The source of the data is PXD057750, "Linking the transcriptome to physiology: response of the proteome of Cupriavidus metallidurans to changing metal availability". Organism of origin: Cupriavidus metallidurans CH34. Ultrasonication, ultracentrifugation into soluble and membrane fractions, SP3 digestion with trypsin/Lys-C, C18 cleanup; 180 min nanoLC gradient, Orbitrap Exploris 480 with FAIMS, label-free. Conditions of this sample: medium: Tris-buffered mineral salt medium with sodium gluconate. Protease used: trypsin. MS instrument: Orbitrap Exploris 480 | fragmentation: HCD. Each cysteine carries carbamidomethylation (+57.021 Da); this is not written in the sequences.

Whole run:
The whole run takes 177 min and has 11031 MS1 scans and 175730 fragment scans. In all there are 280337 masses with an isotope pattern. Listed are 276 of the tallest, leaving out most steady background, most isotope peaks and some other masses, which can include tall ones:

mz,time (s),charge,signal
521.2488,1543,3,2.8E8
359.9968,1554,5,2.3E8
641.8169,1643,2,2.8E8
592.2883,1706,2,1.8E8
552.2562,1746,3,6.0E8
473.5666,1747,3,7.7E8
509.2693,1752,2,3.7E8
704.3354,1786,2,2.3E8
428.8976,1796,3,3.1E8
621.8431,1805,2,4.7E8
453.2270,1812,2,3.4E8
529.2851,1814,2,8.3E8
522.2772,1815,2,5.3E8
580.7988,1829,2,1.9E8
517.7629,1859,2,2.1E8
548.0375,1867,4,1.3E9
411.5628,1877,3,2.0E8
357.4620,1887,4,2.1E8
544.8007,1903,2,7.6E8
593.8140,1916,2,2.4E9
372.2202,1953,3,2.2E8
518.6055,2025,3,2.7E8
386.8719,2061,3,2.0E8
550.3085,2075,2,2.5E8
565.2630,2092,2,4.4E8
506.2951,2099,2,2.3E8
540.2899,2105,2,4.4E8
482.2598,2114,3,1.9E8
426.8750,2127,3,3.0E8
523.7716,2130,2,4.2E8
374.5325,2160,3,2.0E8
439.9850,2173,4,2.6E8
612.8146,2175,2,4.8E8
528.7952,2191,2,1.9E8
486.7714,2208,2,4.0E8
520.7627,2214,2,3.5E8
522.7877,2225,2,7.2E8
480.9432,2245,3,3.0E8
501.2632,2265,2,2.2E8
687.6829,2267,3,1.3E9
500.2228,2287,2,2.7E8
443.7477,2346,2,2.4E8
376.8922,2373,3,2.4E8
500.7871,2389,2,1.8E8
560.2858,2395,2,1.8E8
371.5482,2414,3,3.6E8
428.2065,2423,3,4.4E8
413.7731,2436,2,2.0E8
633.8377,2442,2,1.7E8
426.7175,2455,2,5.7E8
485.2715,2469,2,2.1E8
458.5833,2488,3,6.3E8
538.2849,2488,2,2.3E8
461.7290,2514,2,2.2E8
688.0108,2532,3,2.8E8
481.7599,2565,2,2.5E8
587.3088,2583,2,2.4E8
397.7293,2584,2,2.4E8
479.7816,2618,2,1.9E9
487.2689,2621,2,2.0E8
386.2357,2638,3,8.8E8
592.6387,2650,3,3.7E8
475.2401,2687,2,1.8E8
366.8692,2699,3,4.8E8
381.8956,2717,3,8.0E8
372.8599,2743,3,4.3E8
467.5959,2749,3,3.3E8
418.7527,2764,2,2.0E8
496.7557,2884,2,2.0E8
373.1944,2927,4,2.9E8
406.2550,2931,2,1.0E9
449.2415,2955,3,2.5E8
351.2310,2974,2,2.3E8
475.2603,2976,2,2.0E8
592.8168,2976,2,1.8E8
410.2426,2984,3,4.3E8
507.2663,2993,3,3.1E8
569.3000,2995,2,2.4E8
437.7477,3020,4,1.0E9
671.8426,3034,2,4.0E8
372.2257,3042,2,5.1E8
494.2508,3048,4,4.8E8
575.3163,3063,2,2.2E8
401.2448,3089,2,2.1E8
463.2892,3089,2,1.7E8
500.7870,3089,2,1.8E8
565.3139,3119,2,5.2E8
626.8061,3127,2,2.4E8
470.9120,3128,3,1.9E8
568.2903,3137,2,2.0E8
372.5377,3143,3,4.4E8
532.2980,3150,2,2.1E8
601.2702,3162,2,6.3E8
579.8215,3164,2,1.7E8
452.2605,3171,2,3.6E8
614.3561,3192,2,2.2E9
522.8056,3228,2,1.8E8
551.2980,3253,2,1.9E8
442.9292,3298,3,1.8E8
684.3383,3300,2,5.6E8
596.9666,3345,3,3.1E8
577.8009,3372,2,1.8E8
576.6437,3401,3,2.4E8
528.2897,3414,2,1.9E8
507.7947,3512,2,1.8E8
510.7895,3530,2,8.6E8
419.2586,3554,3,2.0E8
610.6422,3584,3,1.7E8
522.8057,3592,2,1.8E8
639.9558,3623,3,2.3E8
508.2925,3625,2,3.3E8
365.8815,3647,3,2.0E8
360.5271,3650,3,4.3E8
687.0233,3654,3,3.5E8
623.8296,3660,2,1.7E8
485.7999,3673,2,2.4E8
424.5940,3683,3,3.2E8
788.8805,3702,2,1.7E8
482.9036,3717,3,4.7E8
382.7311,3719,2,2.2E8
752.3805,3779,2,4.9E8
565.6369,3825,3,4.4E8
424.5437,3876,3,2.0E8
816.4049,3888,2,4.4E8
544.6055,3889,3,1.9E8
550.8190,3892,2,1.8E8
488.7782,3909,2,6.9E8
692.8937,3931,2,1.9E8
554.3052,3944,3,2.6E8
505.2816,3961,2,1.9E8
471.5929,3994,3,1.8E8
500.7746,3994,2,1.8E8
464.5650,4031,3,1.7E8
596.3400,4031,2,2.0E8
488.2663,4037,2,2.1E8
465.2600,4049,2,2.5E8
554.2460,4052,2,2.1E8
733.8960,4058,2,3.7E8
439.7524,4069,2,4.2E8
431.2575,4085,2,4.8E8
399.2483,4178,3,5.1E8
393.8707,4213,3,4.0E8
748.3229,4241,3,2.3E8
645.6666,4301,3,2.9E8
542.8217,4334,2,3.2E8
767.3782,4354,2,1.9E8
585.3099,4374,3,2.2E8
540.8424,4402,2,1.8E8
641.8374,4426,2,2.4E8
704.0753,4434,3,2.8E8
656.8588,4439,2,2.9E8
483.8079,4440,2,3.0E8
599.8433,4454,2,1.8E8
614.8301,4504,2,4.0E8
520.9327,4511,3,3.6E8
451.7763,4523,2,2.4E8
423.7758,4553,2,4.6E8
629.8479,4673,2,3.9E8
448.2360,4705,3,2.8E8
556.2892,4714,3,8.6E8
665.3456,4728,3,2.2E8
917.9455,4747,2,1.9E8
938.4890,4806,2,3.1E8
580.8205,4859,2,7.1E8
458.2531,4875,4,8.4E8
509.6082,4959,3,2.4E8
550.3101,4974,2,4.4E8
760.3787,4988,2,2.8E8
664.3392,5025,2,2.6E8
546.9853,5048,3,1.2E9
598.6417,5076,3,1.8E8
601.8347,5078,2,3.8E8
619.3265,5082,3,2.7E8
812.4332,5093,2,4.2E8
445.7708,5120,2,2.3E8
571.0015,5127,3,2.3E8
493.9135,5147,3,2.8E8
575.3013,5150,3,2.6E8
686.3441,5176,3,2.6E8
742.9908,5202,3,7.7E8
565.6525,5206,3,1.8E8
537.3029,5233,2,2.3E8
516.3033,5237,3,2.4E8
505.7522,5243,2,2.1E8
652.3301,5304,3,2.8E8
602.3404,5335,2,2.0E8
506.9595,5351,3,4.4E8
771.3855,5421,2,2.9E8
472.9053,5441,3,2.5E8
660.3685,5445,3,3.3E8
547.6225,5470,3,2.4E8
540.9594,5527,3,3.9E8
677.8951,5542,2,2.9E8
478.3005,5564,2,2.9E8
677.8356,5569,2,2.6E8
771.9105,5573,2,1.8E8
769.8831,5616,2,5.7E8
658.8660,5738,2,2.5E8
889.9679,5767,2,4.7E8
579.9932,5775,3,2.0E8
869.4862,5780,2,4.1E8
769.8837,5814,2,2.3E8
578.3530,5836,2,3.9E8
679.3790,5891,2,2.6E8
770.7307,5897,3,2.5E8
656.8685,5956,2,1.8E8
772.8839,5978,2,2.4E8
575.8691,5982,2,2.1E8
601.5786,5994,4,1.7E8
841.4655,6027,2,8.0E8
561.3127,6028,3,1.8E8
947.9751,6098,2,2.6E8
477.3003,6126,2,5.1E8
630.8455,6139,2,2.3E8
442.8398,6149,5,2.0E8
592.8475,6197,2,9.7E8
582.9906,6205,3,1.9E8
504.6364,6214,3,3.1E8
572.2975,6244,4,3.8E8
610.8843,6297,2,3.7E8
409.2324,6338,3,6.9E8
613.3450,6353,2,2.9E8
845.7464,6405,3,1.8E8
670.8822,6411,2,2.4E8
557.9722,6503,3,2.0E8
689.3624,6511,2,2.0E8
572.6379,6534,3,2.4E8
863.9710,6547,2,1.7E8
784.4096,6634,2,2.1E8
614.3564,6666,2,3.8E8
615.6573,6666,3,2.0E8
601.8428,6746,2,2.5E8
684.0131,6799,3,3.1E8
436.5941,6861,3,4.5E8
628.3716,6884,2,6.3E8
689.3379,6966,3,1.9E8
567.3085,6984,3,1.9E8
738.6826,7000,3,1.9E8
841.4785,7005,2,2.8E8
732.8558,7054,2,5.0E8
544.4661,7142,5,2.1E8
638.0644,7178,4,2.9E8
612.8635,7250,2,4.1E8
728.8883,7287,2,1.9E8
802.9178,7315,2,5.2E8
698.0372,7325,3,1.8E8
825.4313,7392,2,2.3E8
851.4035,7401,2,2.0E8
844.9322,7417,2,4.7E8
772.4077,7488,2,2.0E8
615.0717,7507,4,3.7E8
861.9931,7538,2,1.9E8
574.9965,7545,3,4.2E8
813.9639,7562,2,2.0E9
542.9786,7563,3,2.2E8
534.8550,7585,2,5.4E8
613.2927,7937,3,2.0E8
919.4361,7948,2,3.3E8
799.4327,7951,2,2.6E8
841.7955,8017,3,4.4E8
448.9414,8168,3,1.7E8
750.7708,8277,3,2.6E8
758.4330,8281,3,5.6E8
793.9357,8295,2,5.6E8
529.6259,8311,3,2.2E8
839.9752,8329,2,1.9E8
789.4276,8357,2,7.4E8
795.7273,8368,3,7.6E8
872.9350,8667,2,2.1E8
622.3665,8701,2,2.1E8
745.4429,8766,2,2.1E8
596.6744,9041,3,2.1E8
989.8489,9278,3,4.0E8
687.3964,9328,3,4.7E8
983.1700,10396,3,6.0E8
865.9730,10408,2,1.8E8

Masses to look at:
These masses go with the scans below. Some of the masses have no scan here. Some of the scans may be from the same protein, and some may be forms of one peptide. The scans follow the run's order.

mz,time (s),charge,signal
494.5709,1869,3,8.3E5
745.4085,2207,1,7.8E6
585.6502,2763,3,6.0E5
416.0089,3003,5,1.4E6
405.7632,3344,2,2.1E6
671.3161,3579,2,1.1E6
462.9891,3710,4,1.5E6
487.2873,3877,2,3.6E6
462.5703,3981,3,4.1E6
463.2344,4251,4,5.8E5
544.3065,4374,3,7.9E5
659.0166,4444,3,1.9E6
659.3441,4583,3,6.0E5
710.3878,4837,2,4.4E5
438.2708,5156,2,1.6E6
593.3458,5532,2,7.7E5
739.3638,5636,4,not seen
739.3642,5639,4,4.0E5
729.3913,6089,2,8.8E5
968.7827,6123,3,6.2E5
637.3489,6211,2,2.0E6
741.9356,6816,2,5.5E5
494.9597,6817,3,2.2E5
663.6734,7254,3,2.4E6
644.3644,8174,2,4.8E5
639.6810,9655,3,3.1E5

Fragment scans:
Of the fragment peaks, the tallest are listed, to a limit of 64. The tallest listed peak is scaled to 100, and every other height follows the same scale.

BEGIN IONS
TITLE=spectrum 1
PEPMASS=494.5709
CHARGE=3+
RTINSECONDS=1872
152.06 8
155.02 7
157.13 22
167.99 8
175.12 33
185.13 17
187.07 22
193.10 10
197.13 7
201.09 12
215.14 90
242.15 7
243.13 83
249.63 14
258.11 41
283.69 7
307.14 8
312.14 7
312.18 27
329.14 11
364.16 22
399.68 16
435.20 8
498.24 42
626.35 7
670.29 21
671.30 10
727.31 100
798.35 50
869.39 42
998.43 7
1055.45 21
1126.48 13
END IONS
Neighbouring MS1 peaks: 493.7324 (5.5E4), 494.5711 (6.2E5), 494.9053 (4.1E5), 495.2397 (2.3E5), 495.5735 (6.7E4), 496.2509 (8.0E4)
Identified fragments: 175.12 = y1 | 312.18 = y2 | 498.24 = y4 | 249.63 = y4(2+) | 307.14 = y5(2+) | 670.29 = y6 | 727.31 = y7 | 364.16 = y7(2+) | 798.35 = y8 | 399.68 = y8(2+) | 869.39 = y9 | 435.20 = y9(2+) | 998.43 = y10 | 1055.45 = y11 | 1126.48 = y12 | 243.13 = b2 | 215.14 = a2 | 157.13 = internal LA-28 | 185.13 = internal LA | 187.07 = internal GE | 201.09 = internal EA | 242.15 = internal LAG | 258.11 = internal AGE | 329.14 = internal AGEA
Peptide: IELAGEAAGGDGEHR
Probability: 0.99
Source protein: Transcriptional regulator, TetR family (Rmet_1013, Q1LPM7)

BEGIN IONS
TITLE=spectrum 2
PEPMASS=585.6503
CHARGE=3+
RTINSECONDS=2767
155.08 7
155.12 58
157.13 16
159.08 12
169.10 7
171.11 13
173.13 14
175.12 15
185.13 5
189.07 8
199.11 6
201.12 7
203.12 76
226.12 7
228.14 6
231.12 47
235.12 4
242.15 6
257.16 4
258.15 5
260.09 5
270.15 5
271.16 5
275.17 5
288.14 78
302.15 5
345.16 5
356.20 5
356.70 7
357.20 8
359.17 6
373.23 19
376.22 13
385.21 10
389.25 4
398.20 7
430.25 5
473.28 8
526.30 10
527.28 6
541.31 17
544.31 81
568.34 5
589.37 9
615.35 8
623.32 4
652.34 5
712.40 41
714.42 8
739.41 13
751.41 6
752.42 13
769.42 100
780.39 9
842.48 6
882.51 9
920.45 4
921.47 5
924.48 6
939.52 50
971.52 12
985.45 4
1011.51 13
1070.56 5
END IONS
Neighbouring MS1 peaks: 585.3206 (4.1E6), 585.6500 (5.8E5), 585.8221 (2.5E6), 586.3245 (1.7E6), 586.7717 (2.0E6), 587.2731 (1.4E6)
Identified fragments: 175.12 = y1 | 541.31 = y5 | 271.16 = y5(2+) | 739.41 = y7
Peptide: GQAPHPLAAATPTPTAPR as its M+1 isotope
Probability: 0.25
Source protein: Protein-glutamate methylesterase/protein-glutamine glutaminase 2 (cheB2, Q1LG90), if the peptide is right

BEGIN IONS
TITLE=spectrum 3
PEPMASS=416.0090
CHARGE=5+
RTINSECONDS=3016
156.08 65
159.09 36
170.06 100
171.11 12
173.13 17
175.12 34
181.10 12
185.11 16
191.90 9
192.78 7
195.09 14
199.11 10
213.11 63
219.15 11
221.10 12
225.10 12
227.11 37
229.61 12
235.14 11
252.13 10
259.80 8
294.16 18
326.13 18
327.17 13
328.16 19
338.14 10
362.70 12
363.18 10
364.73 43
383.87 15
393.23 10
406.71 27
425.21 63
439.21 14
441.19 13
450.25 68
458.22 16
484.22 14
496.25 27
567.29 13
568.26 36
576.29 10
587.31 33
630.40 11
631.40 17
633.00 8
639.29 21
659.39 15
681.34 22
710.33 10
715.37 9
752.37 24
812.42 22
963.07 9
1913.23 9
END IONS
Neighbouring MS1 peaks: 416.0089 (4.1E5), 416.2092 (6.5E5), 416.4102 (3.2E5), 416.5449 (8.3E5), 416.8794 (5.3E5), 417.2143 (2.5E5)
Identified fragments: 175.12 = y1 | 393.23 = y3 | 450.25 = y4 | 587.31 = y5 | 294.16 = y5(2+) | 715.37 = y6 | 812.42 = y7 | 406.71 = y7(2+) | 383.87 = y10(3+) | 458.22 = b3 | 229.61 = b3(2+) | 681.34 = b12(2+) | 752.37 = y14-18(2+) | 441.19 = b3-17 | 221.10 = b3-17(2+) | 425.21 = internal TVHS | 159.09 = imm W
Peptide: WRDPDGTVHSLPQHGFAR
Probability: 0.90
Source protein: Aldose 1-epimerase (galM, Q1LJV1)

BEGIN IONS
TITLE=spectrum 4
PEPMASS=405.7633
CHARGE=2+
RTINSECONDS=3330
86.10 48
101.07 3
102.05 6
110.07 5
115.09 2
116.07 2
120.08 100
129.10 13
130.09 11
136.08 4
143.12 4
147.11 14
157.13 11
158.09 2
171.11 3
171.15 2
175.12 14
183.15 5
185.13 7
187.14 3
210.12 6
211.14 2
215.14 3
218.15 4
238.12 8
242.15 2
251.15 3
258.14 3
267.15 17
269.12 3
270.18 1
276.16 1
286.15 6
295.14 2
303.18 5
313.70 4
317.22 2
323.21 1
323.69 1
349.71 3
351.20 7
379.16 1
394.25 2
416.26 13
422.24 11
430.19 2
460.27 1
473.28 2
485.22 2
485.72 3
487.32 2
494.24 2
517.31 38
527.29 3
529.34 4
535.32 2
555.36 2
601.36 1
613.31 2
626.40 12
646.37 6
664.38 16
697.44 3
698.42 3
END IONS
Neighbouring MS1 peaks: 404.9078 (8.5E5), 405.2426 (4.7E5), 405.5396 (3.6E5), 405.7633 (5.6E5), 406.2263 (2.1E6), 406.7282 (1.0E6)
Identified fragments: 175.12 = y1 | 555.36 = y5 | 626.40 = y6 | 313.70 = y6(2+) | 697.44 = y7 | 185.13 = b2 | 158.09 = y1-17 | 157.13 = a2 | 86.10 = imm L/I
Peptide: LAAGPLLR
Probability: 0.45
Source protein: Protein-glutamate methylesterase/protein-glutamine glutaminase 2 (cheB2, Q1LG90), if the peptide is right

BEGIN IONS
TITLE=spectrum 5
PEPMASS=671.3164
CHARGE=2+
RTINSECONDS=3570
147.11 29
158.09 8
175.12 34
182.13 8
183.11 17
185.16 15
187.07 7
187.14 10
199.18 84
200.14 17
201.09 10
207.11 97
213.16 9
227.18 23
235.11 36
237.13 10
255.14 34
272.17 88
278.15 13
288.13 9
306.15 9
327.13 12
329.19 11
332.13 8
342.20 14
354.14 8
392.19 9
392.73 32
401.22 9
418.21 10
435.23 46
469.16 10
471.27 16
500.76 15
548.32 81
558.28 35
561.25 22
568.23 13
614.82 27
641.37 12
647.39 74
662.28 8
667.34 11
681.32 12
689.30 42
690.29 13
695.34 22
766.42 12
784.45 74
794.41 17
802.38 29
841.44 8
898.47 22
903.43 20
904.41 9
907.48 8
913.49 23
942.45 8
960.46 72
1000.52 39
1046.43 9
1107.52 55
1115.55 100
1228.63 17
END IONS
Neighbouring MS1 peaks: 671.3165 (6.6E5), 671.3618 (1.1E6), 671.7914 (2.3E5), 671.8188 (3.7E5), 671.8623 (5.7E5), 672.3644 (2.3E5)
Identified fragments: 175.12 = y1 | 272.17 = y2 | 401.22 = y3 | 561.25 = y4 | 689.30 = y5 | 802.38 = y6 | 903.43 = y7 | 960.46 = y8 | 1107.52 = y9 | 235.11 = b2 | 158.09 = y1-17 | 255.14 = y2-17 | 942.45 = y8-18 | 207.11 = a2 | 288.13 = internal FGT-18 | 306.15 = internal FGT
Peptide: AYFGTLQCEPR
Probability: 0.99
Source protein: Transcriptional regulator, TetR family (Rmet_1013, Q1LPM7)

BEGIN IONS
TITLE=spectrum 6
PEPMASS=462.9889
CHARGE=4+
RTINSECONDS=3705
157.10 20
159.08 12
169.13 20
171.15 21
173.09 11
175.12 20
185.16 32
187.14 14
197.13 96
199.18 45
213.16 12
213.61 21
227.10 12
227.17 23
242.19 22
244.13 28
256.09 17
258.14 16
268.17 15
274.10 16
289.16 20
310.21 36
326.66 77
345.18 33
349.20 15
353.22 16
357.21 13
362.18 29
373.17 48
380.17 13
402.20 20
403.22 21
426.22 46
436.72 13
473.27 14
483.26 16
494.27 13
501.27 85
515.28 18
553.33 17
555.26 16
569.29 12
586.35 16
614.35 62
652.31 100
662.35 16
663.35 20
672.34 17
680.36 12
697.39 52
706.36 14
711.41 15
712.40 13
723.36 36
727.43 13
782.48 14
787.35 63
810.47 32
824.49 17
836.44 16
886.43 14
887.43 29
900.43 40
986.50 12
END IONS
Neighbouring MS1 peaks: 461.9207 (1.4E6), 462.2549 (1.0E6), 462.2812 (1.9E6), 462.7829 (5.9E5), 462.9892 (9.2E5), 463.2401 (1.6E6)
Identified fragments: 175.12 = y1 | 289.16 = y3 | 426.22 = y4 | 213.61 = y4(2+) | 555.26 = y5 | 652.31 = y6 | 326.66 = y6(2+) | 723.36 = y7 | 362.18 = y7(2+) | 836.44 = y8 | 787.35 = b7 | 900.43 = b8
Peptide: IGNDHSYLLLAPEHGGR
Probability: 0.99
Source protein: Aldose 1-epimerase (galM, Q1LJV1)

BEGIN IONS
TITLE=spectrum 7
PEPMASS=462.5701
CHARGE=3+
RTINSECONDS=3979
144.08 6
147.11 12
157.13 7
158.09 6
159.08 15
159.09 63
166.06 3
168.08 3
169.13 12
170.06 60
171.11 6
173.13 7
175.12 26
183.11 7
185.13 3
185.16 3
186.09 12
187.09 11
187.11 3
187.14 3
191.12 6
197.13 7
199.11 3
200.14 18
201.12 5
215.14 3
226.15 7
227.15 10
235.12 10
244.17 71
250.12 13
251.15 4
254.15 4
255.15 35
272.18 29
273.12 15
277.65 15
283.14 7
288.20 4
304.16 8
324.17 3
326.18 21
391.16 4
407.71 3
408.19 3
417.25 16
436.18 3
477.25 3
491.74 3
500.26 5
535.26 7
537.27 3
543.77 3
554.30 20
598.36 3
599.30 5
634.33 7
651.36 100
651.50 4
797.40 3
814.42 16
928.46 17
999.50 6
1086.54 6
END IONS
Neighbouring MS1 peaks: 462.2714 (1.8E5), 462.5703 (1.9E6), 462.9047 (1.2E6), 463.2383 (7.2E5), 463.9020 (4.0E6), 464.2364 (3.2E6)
Identified fragments: none made
Peptide: no confident match

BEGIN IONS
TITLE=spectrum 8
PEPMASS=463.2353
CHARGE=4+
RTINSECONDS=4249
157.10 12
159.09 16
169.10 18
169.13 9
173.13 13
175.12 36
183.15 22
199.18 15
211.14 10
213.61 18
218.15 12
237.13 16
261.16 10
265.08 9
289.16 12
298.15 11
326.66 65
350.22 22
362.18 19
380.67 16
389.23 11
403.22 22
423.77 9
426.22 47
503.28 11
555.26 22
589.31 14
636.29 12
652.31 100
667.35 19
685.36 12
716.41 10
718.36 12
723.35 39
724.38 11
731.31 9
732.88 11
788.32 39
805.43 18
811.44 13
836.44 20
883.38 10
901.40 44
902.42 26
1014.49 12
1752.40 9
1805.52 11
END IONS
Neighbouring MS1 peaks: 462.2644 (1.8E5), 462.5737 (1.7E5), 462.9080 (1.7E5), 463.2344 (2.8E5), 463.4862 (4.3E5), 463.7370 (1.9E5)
Compared with scan 6, this peptide measures about 0.99 Da heavier. Recurring here: scan 6's y4, y4(2+), y5, y6, y6(2+), y7, y7(2+) and y8. Moved by the same mass: scan 6's b7 to 788.32, b8 to 901.40.
Identified fragments: 175.12 = y1 | 289.16 = y3 | 426.22 = y4 | 213.61 = y4(2+) | 555.26 = y5 | 652.31 = y6 | 326.66 = y6(2+) | 723.35 = y7 | 362.18 = y7(2+) | 836.44 = y8 | 788.32 = b7 | 901.40 = b8 | 1014.49 = b9 | 883.38 = b8-18 | 169.10 = internal AP
Peptide: IGN[+0.9840]DHSYLLLAPEHGGR
Probability: 0.90
Source protein: Aldose 1-epimerase (galM, Q1LJV1)

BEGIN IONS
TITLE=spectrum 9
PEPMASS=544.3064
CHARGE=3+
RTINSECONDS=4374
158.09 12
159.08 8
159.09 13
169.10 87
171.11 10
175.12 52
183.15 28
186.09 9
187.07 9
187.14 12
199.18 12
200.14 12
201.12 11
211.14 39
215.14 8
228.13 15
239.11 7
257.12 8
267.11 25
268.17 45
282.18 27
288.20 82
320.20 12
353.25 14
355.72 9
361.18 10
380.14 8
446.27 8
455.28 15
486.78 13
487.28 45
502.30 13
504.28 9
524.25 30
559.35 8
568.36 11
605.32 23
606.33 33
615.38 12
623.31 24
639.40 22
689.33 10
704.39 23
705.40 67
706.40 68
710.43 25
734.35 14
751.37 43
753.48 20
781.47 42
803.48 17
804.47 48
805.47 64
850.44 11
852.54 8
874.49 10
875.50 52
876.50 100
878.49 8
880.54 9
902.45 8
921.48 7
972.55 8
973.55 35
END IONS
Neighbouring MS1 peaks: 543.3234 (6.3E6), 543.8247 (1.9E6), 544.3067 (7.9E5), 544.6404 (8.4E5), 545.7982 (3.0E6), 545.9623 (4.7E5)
Identified fragments: 175.12 = y1 | 361.18 = y3 | 524.25 = y4 | 623.31 = y5 | 751.37 = y6 | 850.44 = y7 | 921.48 = y8 | 455.28 = b4 | 568.36 = b5 | 639.40 = b6 | 320.20 = b6(2+) | 710.43 = b7 | 355.72 = b7(2+) | 781.47 = b8 | 880.54 = b9 | 158.09 = y1-17 | 734.35 = y6-17 | 753.48 = a8 | 852.54 = a9
Peptide: RGQLIAAAVQVYGER
Probability: 0.99
Source protein: Transcriptional regulator, TetR family (Rmet_1013, Q1LPM7)
Probably co-isolated: LPAVVTTDLR [z=2] - 211.14 = b2 | 282.18 = b3 | 288.20 = y2 | 504.28 = y4 | 605.32 = y5 | 704.39 = y6

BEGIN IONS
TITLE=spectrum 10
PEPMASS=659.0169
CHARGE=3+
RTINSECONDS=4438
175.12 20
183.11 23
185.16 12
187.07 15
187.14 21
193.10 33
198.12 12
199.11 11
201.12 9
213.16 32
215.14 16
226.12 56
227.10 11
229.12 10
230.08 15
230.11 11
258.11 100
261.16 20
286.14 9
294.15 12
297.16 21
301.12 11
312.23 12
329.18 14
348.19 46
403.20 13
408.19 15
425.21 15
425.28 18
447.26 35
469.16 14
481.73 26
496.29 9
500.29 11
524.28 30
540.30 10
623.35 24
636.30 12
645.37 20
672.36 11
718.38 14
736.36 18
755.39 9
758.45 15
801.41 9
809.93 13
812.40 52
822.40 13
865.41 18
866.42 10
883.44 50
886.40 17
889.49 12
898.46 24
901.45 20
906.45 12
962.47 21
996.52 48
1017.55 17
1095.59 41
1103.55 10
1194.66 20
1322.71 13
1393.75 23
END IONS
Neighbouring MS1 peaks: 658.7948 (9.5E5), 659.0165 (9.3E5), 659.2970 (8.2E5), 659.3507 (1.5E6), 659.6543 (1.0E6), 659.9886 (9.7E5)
Identified fragments: 175.12 = y1 | 540.30 = y4 | 755.39 = y6 | 812.40 = y7 | 883.44 = y8 | 996.52 = y9 | 1095.59 = y10 | 1194.66 = y11 | 1322.71 = y13 | 1393.75 = y14 | 809.93 = y16(2+) | 258.11 = b3 | 636.30 = b7-17 | 286.14 = internal GEV | 297.16 = internal PQA | 425.21 = internal PQAGA | 524.28 = internal PQAGAV
Peptide: AGEVPQAGAVVLAGTNDHLR
Probability: 0.99
Source protein: Protein-glutamate methylesterase/protein-glutamine glutaminase 2 (cheB2, Q1LG90)
Probably co-isolated: NDAGAMLGLGVGSR [z=2] - 230.08 = b2 | 301.12 = b3 | 645.37 = y7 | 758.45 = y8 | 1017.55 = y11

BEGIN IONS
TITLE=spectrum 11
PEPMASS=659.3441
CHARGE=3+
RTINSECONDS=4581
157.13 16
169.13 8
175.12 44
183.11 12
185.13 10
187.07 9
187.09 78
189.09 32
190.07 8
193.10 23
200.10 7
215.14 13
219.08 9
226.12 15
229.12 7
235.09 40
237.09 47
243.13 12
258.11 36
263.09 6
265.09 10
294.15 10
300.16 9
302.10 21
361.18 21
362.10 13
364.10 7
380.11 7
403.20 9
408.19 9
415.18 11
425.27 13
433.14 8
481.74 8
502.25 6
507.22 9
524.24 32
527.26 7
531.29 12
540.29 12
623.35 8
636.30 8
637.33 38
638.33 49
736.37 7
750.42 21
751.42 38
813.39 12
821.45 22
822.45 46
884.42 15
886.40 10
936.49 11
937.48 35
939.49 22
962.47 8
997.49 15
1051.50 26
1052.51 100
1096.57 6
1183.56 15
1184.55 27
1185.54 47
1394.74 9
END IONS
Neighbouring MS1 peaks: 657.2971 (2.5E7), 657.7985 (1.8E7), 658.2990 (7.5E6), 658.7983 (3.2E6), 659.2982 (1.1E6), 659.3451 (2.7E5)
Compared with scan 10, the neutral mass is about 0.98 Da heavier. The peaks in common include that scan's b3, y1 and y4. Shifted by that mass: scan 10's y7 to 813.39, y8 to 884.42, y9 to 997.49, y10 to 1096.57, y14 to 1394.74.
Identified fragments: 175.12 = y1 | 540.29 = y4 | 813.39 = y7 | 884.42 = y8 | 997.49 = y9 | 1096.57 = y10 | 1394.74 = y14 | 258.11 = b3 | 636.30 = b7-17
Peptide: AGEVPQAGAVVLAGTN[+0.9840]DHLR
Probability: 0.85
Source protein: Protein-glutamate methylesterase/protein-glutamine glutaminase 2 (cheB2, Q1LG90)

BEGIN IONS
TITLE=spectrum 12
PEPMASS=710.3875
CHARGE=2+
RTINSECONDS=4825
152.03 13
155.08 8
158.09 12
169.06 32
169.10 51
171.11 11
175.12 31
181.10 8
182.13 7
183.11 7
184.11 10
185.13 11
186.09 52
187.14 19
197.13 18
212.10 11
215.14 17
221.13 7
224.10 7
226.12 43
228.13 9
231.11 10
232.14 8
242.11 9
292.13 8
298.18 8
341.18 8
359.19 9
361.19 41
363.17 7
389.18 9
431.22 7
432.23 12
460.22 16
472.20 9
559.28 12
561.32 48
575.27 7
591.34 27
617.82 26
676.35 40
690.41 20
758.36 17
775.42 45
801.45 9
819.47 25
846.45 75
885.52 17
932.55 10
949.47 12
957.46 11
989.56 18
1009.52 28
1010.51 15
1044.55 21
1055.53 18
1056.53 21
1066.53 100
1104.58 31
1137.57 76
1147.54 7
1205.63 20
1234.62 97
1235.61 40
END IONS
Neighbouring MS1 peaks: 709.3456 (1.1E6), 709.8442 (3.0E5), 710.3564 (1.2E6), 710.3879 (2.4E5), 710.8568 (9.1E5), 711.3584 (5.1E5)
Identified fragments: 175.12 = y1 | 591.34 = y5 | 690.41 = y6 | 819.47 = y7 | 932.55 = y8 | 989.56 = y9 | 1104.58 = y10 | 1205.63 = y11 | 215.14 = b2 | 431.22 = b4 | 158.09 = y1-17 | 801.45 = y7-18 | 197.13 = b2-18 | 298.18 = b3-18 | 187.14 = a2
Peptide: LTTN[+0.9840]GLEVTLTTR
Probability: 0.99
Source protein: Aldose 1-epimerase (galM, Q1LJV1)

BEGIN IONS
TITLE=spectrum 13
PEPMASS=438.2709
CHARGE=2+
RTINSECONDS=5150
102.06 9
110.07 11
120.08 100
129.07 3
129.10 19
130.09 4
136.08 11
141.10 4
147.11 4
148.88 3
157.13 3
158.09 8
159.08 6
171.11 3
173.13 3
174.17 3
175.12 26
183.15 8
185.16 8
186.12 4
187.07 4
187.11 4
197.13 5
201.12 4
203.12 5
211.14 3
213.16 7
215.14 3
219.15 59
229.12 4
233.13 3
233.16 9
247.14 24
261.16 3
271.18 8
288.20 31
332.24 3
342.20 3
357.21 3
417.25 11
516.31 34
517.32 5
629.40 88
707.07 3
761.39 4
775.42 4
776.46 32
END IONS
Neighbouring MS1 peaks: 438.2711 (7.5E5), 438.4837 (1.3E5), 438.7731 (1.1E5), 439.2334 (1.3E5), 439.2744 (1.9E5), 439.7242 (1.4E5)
Identified fragments: 175.12 = y1 | 288.20 = y2 | 417.25 = y3 | 516.31 = y4 | 629.40 = y5 | 776.46 = y6 | 247.14 = b2 | 158.09 = y1-17 | 271.18 = y2-17 | 219.15 = a2 | 332.24 = a3 | 185.16 = internal LV-28 | 201.12 = internal VE-28 | 213.16 = internal LV | 229.12 = internal VE | 233.16 = internal FL-28 | 261.16 = internal FL | 342.20 = internal LVE | 102.06 = imm E | 120.08 = imm F
Peptide: VFLVEIR
Probability: 0.99
Source protein: Transcriptional regulator, TetR family (Rmet_1013, Q1LPM7)

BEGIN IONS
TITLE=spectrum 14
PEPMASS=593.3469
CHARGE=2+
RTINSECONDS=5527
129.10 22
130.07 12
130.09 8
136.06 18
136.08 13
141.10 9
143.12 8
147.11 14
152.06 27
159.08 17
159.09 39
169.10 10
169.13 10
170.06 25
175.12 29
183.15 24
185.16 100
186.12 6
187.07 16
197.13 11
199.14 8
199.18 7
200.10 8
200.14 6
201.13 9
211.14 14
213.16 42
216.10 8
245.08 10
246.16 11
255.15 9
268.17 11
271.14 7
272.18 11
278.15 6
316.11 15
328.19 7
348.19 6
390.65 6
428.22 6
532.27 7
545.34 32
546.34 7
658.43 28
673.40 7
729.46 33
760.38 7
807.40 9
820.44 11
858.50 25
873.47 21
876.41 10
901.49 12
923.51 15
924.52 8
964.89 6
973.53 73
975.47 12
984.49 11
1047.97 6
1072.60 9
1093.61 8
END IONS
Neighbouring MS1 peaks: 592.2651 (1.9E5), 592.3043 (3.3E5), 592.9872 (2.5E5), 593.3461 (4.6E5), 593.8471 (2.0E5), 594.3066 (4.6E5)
Identified fragments: 175.12 = y1 | 545.34 = y5 | 658.43 = y6 | 729.46 = y7 | 858.50 = y8 | 973.53 = y9 | 1072.60 = y10 | 213.16 = b2 | 328.19 = b3 | 185.16 = a2 | 316.11 = internal DEA
Peptide: LVDEALGLSLR
Probability: 0.99
Source protein: Transcriptional regulator, TetR family (Rmet_1013, Q1LPM7)

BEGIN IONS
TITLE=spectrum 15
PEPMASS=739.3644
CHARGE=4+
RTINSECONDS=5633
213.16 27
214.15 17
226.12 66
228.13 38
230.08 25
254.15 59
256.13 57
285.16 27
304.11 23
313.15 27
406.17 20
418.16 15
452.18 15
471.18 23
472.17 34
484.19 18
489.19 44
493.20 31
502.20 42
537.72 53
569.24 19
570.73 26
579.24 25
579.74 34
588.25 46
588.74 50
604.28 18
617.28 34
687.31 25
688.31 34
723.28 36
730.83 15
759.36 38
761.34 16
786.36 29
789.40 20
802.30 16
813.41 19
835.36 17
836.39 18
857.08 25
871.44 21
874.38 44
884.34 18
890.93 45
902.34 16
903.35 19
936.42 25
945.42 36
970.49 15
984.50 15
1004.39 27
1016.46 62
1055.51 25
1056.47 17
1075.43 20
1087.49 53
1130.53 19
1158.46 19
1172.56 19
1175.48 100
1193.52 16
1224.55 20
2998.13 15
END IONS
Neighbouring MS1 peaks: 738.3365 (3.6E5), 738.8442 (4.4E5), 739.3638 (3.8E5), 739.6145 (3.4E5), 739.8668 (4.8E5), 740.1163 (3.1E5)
Identified fragments: 617.28 = y6 | 688.31 = y7 | 759.36 = y8 | 874.38 = y9 | 945.42 = y10 | 1016.46 = y11 | 1087.49 = y12 | 1224.55 = y13 | 890.93 = y19(2+) | 1055.51 = y23(2+) | 1172.56 = y25(2+) | 857.08 = y27(3+) | 254.15 = b3-18 | 226.12 = internal PGA | 313.15 = internal PQS
Peptide: ASLNPQSFGSGKPGAAIFHAAADAAGCAPGR
Probability: 0.90
Source protein: Haloacid dehalogenase-like hydrolase (Rmet_5775, Q1LB42)

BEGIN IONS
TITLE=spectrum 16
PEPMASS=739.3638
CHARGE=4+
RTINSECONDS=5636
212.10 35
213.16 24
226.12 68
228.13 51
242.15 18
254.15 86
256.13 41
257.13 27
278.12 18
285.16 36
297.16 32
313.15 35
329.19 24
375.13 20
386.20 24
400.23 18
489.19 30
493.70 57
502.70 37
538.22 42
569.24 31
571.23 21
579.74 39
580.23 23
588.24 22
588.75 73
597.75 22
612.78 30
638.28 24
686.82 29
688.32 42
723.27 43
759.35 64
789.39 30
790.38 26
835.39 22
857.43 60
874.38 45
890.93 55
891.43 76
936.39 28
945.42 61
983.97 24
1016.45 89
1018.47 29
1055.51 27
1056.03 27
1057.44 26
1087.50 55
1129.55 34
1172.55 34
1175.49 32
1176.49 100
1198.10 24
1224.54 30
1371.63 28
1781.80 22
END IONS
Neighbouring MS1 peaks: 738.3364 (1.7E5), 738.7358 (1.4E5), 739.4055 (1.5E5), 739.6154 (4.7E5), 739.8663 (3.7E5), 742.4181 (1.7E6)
The same precursor as scan 15 and at about the same time. Shared peaks include scan 15's y9, y10, y11, y12, y13, y19(2+), y23(2+) and y25(2+).
Identified fragments: 329.19 = y3 | 400.23 = y4 | 688.32 = y7 | 759.35 = y8 | 874.38 = y9 | 945.42 = y10 | 1016.45 = y11 | 1087.50 = y12 | 1224.54 = y13 | 612.78 = y13(2+) | 1371.63 = y14 | 890.93 = y19(2+) | 1055.51 = y23(2+) | 1172.55 = y25(2+) | 386.20 = b4 | 1198.10 = b26(2+) | 1018.47 = y22-17(2+) | 254.15 = b3-18 | 857.43 = b18-17(2+) | 226.12 = internal PGA | 297.16 = internal PGAA | 313.15 = internal PQS
Peptide: ASLNPQSFGSGKPGAAIFHAAADAAGCAPGR
Probability: 0.99
Source protein: Haloacid dehalogenase-like hydrolase (Rmet_5775, Q1LB42)

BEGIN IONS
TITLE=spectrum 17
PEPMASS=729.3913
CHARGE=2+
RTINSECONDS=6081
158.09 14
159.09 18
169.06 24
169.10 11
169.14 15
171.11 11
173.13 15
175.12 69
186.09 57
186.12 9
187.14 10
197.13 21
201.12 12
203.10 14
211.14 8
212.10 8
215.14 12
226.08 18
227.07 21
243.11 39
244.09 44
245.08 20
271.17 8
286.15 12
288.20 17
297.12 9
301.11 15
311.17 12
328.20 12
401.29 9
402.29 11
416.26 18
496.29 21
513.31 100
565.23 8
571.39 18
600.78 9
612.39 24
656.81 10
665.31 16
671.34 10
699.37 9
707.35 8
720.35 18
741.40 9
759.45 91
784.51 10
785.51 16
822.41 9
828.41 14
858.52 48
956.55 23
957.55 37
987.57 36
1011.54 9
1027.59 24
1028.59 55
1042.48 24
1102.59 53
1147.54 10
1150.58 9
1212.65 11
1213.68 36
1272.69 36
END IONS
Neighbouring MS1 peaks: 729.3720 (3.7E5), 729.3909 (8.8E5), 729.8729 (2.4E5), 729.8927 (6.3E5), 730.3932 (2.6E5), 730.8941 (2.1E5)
Identified fragments: 175.12 = y1 | 416.26 = y3 | 513.31 = y4 | 612.39 = y5 | 759.45 = y6 | 858.52 = y7 | 987.57 = y8 | 1102.59 = y9 | 1272.69 = y11 | 186.09 = b2 | 243.11 = b3 | 496.29 = y4-17 | 169.06 = b2-17 | 226.08 = b3-17 | 158.09 = a2 | 169.14 = internal VP-28 | 171.11 = internal GL | 197.13 = internal VP | 227.07 = internal DE-18 | 245.08 = internal DE
Peptide: GQGLDEVFVPLQR
Probability: 0.99
Source protein: Transcriptional regulator, TetR/AcrR-family (Rmet_0611, Q1LQS9)

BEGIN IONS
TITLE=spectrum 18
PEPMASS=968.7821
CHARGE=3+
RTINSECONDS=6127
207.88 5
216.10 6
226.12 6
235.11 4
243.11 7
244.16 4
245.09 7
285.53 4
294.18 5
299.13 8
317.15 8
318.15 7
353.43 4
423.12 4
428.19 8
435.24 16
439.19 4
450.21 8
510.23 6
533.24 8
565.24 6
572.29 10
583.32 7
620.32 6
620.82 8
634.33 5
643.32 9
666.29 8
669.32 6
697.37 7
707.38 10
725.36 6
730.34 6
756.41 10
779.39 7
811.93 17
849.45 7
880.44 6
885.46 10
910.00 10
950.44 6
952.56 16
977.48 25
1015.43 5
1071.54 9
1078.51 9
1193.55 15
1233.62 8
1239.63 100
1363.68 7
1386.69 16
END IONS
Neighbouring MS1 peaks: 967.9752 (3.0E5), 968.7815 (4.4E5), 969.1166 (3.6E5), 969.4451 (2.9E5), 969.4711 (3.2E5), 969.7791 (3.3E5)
Identified fragments: 450.21 = y4 | 565.24 = y5 | 666.29 = y6 | 779.39 = y7 | 880.44 = y8 | 977.48 = y9 | 1078.51 = y10 | 1193.55 = y11 | 1363.68 = y13 | 428.19 = b4 | 510.23 = b5-17
Peptide: NANQVFDAMGHGAIDAVDTPTLTDSDTK
Probability: 0.90
Source protein: Protein-glutamate methylesterase/protein-glutamine glutaminase 2 (cheB2, Q1LG90)
Probably co-isolated: FSTNTFPAWELAHPYR [z=2] - 235.11 = b2 | 435.24 = y3 | 572.29 = y4 | 756.41 = y6 | 1071.54 = y8 | 1239.63 = y10 | 1386.69 = y11

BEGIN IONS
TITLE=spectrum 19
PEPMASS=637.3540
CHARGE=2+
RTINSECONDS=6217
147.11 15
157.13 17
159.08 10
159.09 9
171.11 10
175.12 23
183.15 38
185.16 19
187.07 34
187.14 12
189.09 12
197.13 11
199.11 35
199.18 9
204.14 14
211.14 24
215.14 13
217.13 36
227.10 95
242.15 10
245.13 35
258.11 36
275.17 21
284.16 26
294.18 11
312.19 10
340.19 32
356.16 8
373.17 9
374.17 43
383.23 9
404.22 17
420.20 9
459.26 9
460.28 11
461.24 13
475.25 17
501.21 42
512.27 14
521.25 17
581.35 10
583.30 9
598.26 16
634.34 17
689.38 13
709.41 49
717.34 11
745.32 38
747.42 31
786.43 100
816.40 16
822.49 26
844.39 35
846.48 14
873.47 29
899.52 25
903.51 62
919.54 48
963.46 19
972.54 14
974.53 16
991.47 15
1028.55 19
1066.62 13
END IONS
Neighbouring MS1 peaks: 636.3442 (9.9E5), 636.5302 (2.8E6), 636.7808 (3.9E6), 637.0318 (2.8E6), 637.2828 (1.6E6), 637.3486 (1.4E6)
Identified fragments: 175.12 = y1 | 420.20 = y4 | 521.25 = y5 | 634.34 = y6 | 747.42 = y7 | 846.48 = y8 | 903.51 = y9 | 187.07 = b2 | 258.11 = b3 | 159.08 = a2
Peptide: GEAIGVLLTGMGR
Probability: 0.90
Source protein: Protein-glutamate methylesterase/protein-glutamine glutaminase 2 (cheB2, Q1LG90)
Probably co-isolated: DRNDPFVFPLGAGHVIR [z=3] - 501.21 = b4 | 581.35 = y5 | 598.26 = b5 | 709.41 = y7 | 745.32 = b6 | 822.49 = y8 | 844.39 = b7 | 919.54 = y9 | 1066.62 = y10

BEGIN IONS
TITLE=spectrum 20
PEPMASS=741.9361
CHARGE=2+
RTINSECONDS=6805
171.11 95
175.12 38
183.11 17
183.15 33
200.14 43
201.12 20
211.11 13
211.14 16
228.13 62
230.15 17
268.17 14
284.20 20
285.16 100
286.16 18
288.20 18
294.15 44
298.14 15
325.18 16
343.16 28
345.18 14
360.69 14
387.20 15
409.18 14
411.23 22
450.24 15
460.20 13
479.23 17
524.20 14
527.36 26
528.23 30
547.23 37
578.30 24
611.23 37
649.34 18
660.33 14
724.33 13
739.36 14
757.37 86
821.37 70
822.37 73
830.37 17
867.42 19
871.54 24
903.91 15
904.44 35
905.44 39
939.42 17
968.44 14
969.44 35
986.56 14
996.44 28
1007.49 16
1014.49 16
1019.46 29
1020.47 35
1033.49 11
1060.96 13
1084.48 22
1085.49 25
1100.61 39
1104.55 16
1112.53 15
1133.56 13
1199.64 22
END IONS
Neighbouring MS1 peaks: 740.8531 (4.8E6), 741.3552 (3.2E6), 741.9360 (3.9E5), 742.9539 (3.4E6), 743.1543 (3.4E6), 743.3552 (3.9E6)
Identified fragments: 175.12 = y1 | 288.20 = y2 | 871.54 = y9 | 986.56 = y10 | 1100.61 = y11 | 171.11 = b2 | 284.20 = b3
Peptide: IGIVNDSALAVAALR
Probability: 0.90
Source protein: Protein-glutamate methylesterase/protein-glutamine glutaminase 2 (cheB2, Q1LG90)
Probably co-isolated: GLNLDFPLSDDM[+15.9949]K [z=2] - 285.16 = b3 | 294.15 = y2 | 409.18 = y3 | 524.20 = y4 | 611.23 = y5 | 821.37 = y7 | 968.44 = y8

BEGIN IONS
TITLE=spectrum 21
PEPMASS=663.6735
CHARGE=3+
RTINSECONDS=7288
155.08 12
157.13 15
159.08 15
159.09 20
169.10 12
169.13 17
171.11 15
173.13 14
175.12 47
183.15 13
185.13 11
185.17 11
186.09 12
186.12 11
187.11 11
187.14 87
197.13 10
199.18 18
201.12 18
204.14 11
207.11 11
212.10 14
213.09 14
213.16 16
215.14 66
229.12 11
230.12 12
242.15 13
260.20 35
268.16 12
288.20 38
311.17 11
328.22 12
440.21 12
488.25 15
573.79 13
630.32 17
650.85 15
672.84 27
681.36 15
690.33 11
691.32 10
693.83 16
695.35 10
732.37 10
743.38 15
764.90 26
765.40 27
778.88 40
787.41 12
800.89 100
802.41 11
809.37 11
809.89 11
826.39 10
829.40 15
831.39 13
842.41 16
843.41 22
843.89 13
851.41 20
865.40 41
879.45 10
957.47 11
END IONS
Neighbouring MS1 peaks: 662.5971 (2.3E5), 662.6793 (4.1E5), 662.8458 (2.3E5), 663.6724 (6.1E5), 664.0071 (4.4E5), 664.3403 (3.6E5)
Identified fragments: none made
Peptide: unknown

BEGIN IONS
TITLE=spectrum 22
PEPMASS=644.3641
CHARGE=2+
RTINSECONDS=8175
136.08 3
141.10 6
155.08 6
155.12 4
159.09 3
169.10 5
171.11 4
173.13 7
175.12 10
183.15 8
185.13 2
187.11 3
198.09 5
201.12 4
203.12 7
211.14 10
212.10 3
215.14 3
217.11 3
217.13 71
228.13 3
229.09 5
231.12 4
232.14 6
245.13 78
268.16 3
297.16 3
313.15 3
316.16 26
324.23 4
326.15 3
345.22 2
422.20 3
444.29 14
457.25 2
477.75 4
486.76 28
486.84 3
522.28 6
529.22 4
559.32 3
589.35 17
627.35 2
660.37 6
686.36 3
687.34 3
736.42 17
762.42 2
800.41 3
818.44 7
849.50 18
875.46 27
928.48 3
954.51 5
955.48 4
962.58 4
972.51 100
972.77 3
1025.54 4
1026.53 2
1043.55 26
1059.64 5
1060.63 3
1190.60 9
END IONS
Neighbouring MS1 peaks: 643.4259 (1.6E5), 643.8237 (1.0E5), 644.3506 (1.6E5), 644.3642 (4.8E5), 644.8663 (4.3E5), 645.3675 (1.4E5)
Identified fragments: 175.12 = y1 | 232.14 = y2 | 345.22 = y3 | 589.35 = y5 | 736.42 = y6 | 849.50 = y7 | 962.58 = y8 | 1059.64 = y9 | 229.09 = b3 | 326.15 = b4 | 422.20 = b5-17
Peptide: GGNPLLFPFIGR
Probability: 0.90
Source protein: Aldose 1-epimerase (galM, Q1LJV1)

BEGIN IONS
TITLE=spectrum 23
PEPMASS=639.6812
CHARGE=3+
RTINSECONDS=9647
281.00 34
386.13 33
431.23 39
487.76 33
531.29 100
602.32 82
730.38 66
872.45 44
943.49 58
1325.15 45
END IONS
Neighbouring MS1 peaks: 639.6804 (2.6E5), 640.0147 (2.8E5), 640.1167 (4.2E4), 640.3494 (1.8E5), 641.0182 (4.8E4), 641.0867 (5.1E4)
Identified fragments: 531.29 = y5 | 602.32 = y6 | 730.38 = y7 | 872.45 = y9 | 943.49 = y10
Peptide: YTAPLMALLAAAQAGGEIR
Probability: 0.90
Source protein: Transcriptional regulator, TetR/AcrR-family (Rmet_0611, Q1LQS9)

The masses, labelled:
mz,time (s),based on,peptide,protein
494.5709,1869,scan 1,IELAGEAAGGDGEHR,"Transcriptional regulator, TetR family (Q1LPM7)"
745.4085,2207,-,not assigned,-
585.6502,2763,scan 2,GQAPHPLAAATPTPTAPR as its M+1 isotope (only a guess),"cheB2, if the peptide is right"
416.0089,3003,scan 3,WRDPDGTVHSLPQHGFAR,galM
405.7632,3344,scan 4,LAAGPLLR (only a guess),"cheB2, if the peptide is right"
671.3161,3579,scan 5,AYFGTLQCEPR,"Transcriptional regulator, TetR family (Q1LPM7)"
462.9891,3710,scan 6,IGNDHSYLLLAPEHGGR,galM
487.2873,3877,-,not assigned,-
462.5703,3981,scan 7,not assigned,-
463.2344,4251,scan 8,IGN[+0.9840]DHSYLLLAPEHGGR,galM
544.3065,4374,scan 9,RGQLIAAAVQVYGER,"Transcriptional regulator, TetR family (Q1LPM7)"
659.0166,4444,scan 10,AGEVPQAGAVVLAGTNDHLR,cheB2
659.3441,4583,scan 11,AGEVPQAGAVVLAGTN[+0.9840]DHLR,cheB2
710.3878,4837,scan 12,LTTN[+0.9840]GLEVTLTTR,galM
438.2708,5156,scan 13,VFLVEIR,"Transcriptional regulator, TetR family (Q1LPM7)"
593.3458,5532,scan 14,LVDEALGLSLR,"Transcriptional regulator, TetR family (Q1LPM7)"
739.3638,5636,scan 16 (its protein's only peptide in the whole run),ASLNPQSFGSGKPGAAIFHAAADAAGCAPGR,Haloacid dehalogenase-like hydrolase (Q1LB42) (rests on one peptide)
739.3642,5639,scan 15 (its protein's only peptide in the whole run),ASLNPQSFGSGKPGAAIFHAAADAAGCAPGR,Haloacid dehalogenase-like hydrolase (Q1LB42) (rests on one peptide)
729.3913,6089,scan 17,GQGLDEVFVPLQR,"Transcriptional regulator, TetR/AcrR-family (Q1LQS9)"
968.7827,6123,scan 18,NANQVFDAMGHGAIDAVDTPTLTDSDTK,cheB2
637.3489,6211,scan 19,GEAIGVLLTGMGR,cheB2
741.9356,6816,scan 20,IGIVNDSALAVAALR,cheB2
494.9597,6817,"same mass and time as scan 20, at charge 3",IGIVNDSALAVAALR,cheB2
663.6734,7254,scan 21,not assigned,-
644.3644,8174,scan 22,GGNPLLFPFIGR,galM
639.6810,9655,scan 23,YTAPLMALLAAAQAGGEIR,"Transcriptional regulator, TetR/AcrR-family (Q1LQS9)"

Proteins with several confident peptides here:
- Scans 1, 5, 9, 13 and 14: 5 peptides of Transcriptional regulator, TetR family (Rmet_1013, Q1LPM7). These scans cover residues 27-41, 88-102, 109-119, 123-129 and 134-144 of its 209 residues.
- Scans 3, 6, 8, 12 and 22: 4 peptides of Aldose 1-epimerase (galM, Q1LJV1). These scans cover residues 17-33, 61-72, 82-99 and 139-151 of its 301 residues.
- Scans 10, 11, 18, 19 and 20: 4 peptides of Protein-glutamate methylesterase/protein-glutamine glutaminase 2 (cheB2, Q1LG90). These scans cover residues 3-17, 86-113, 211-230 and 265-277 of its 338 residues. Scans 2 and 4 may belong here too.
- Scans 17 and 23: 2 peptides of Transcriptional regulator, TetR/AcrR-family (Rmet_0611, Q1LQS9). These scans cover residues 125-137 and 139-157 of its 248 residues.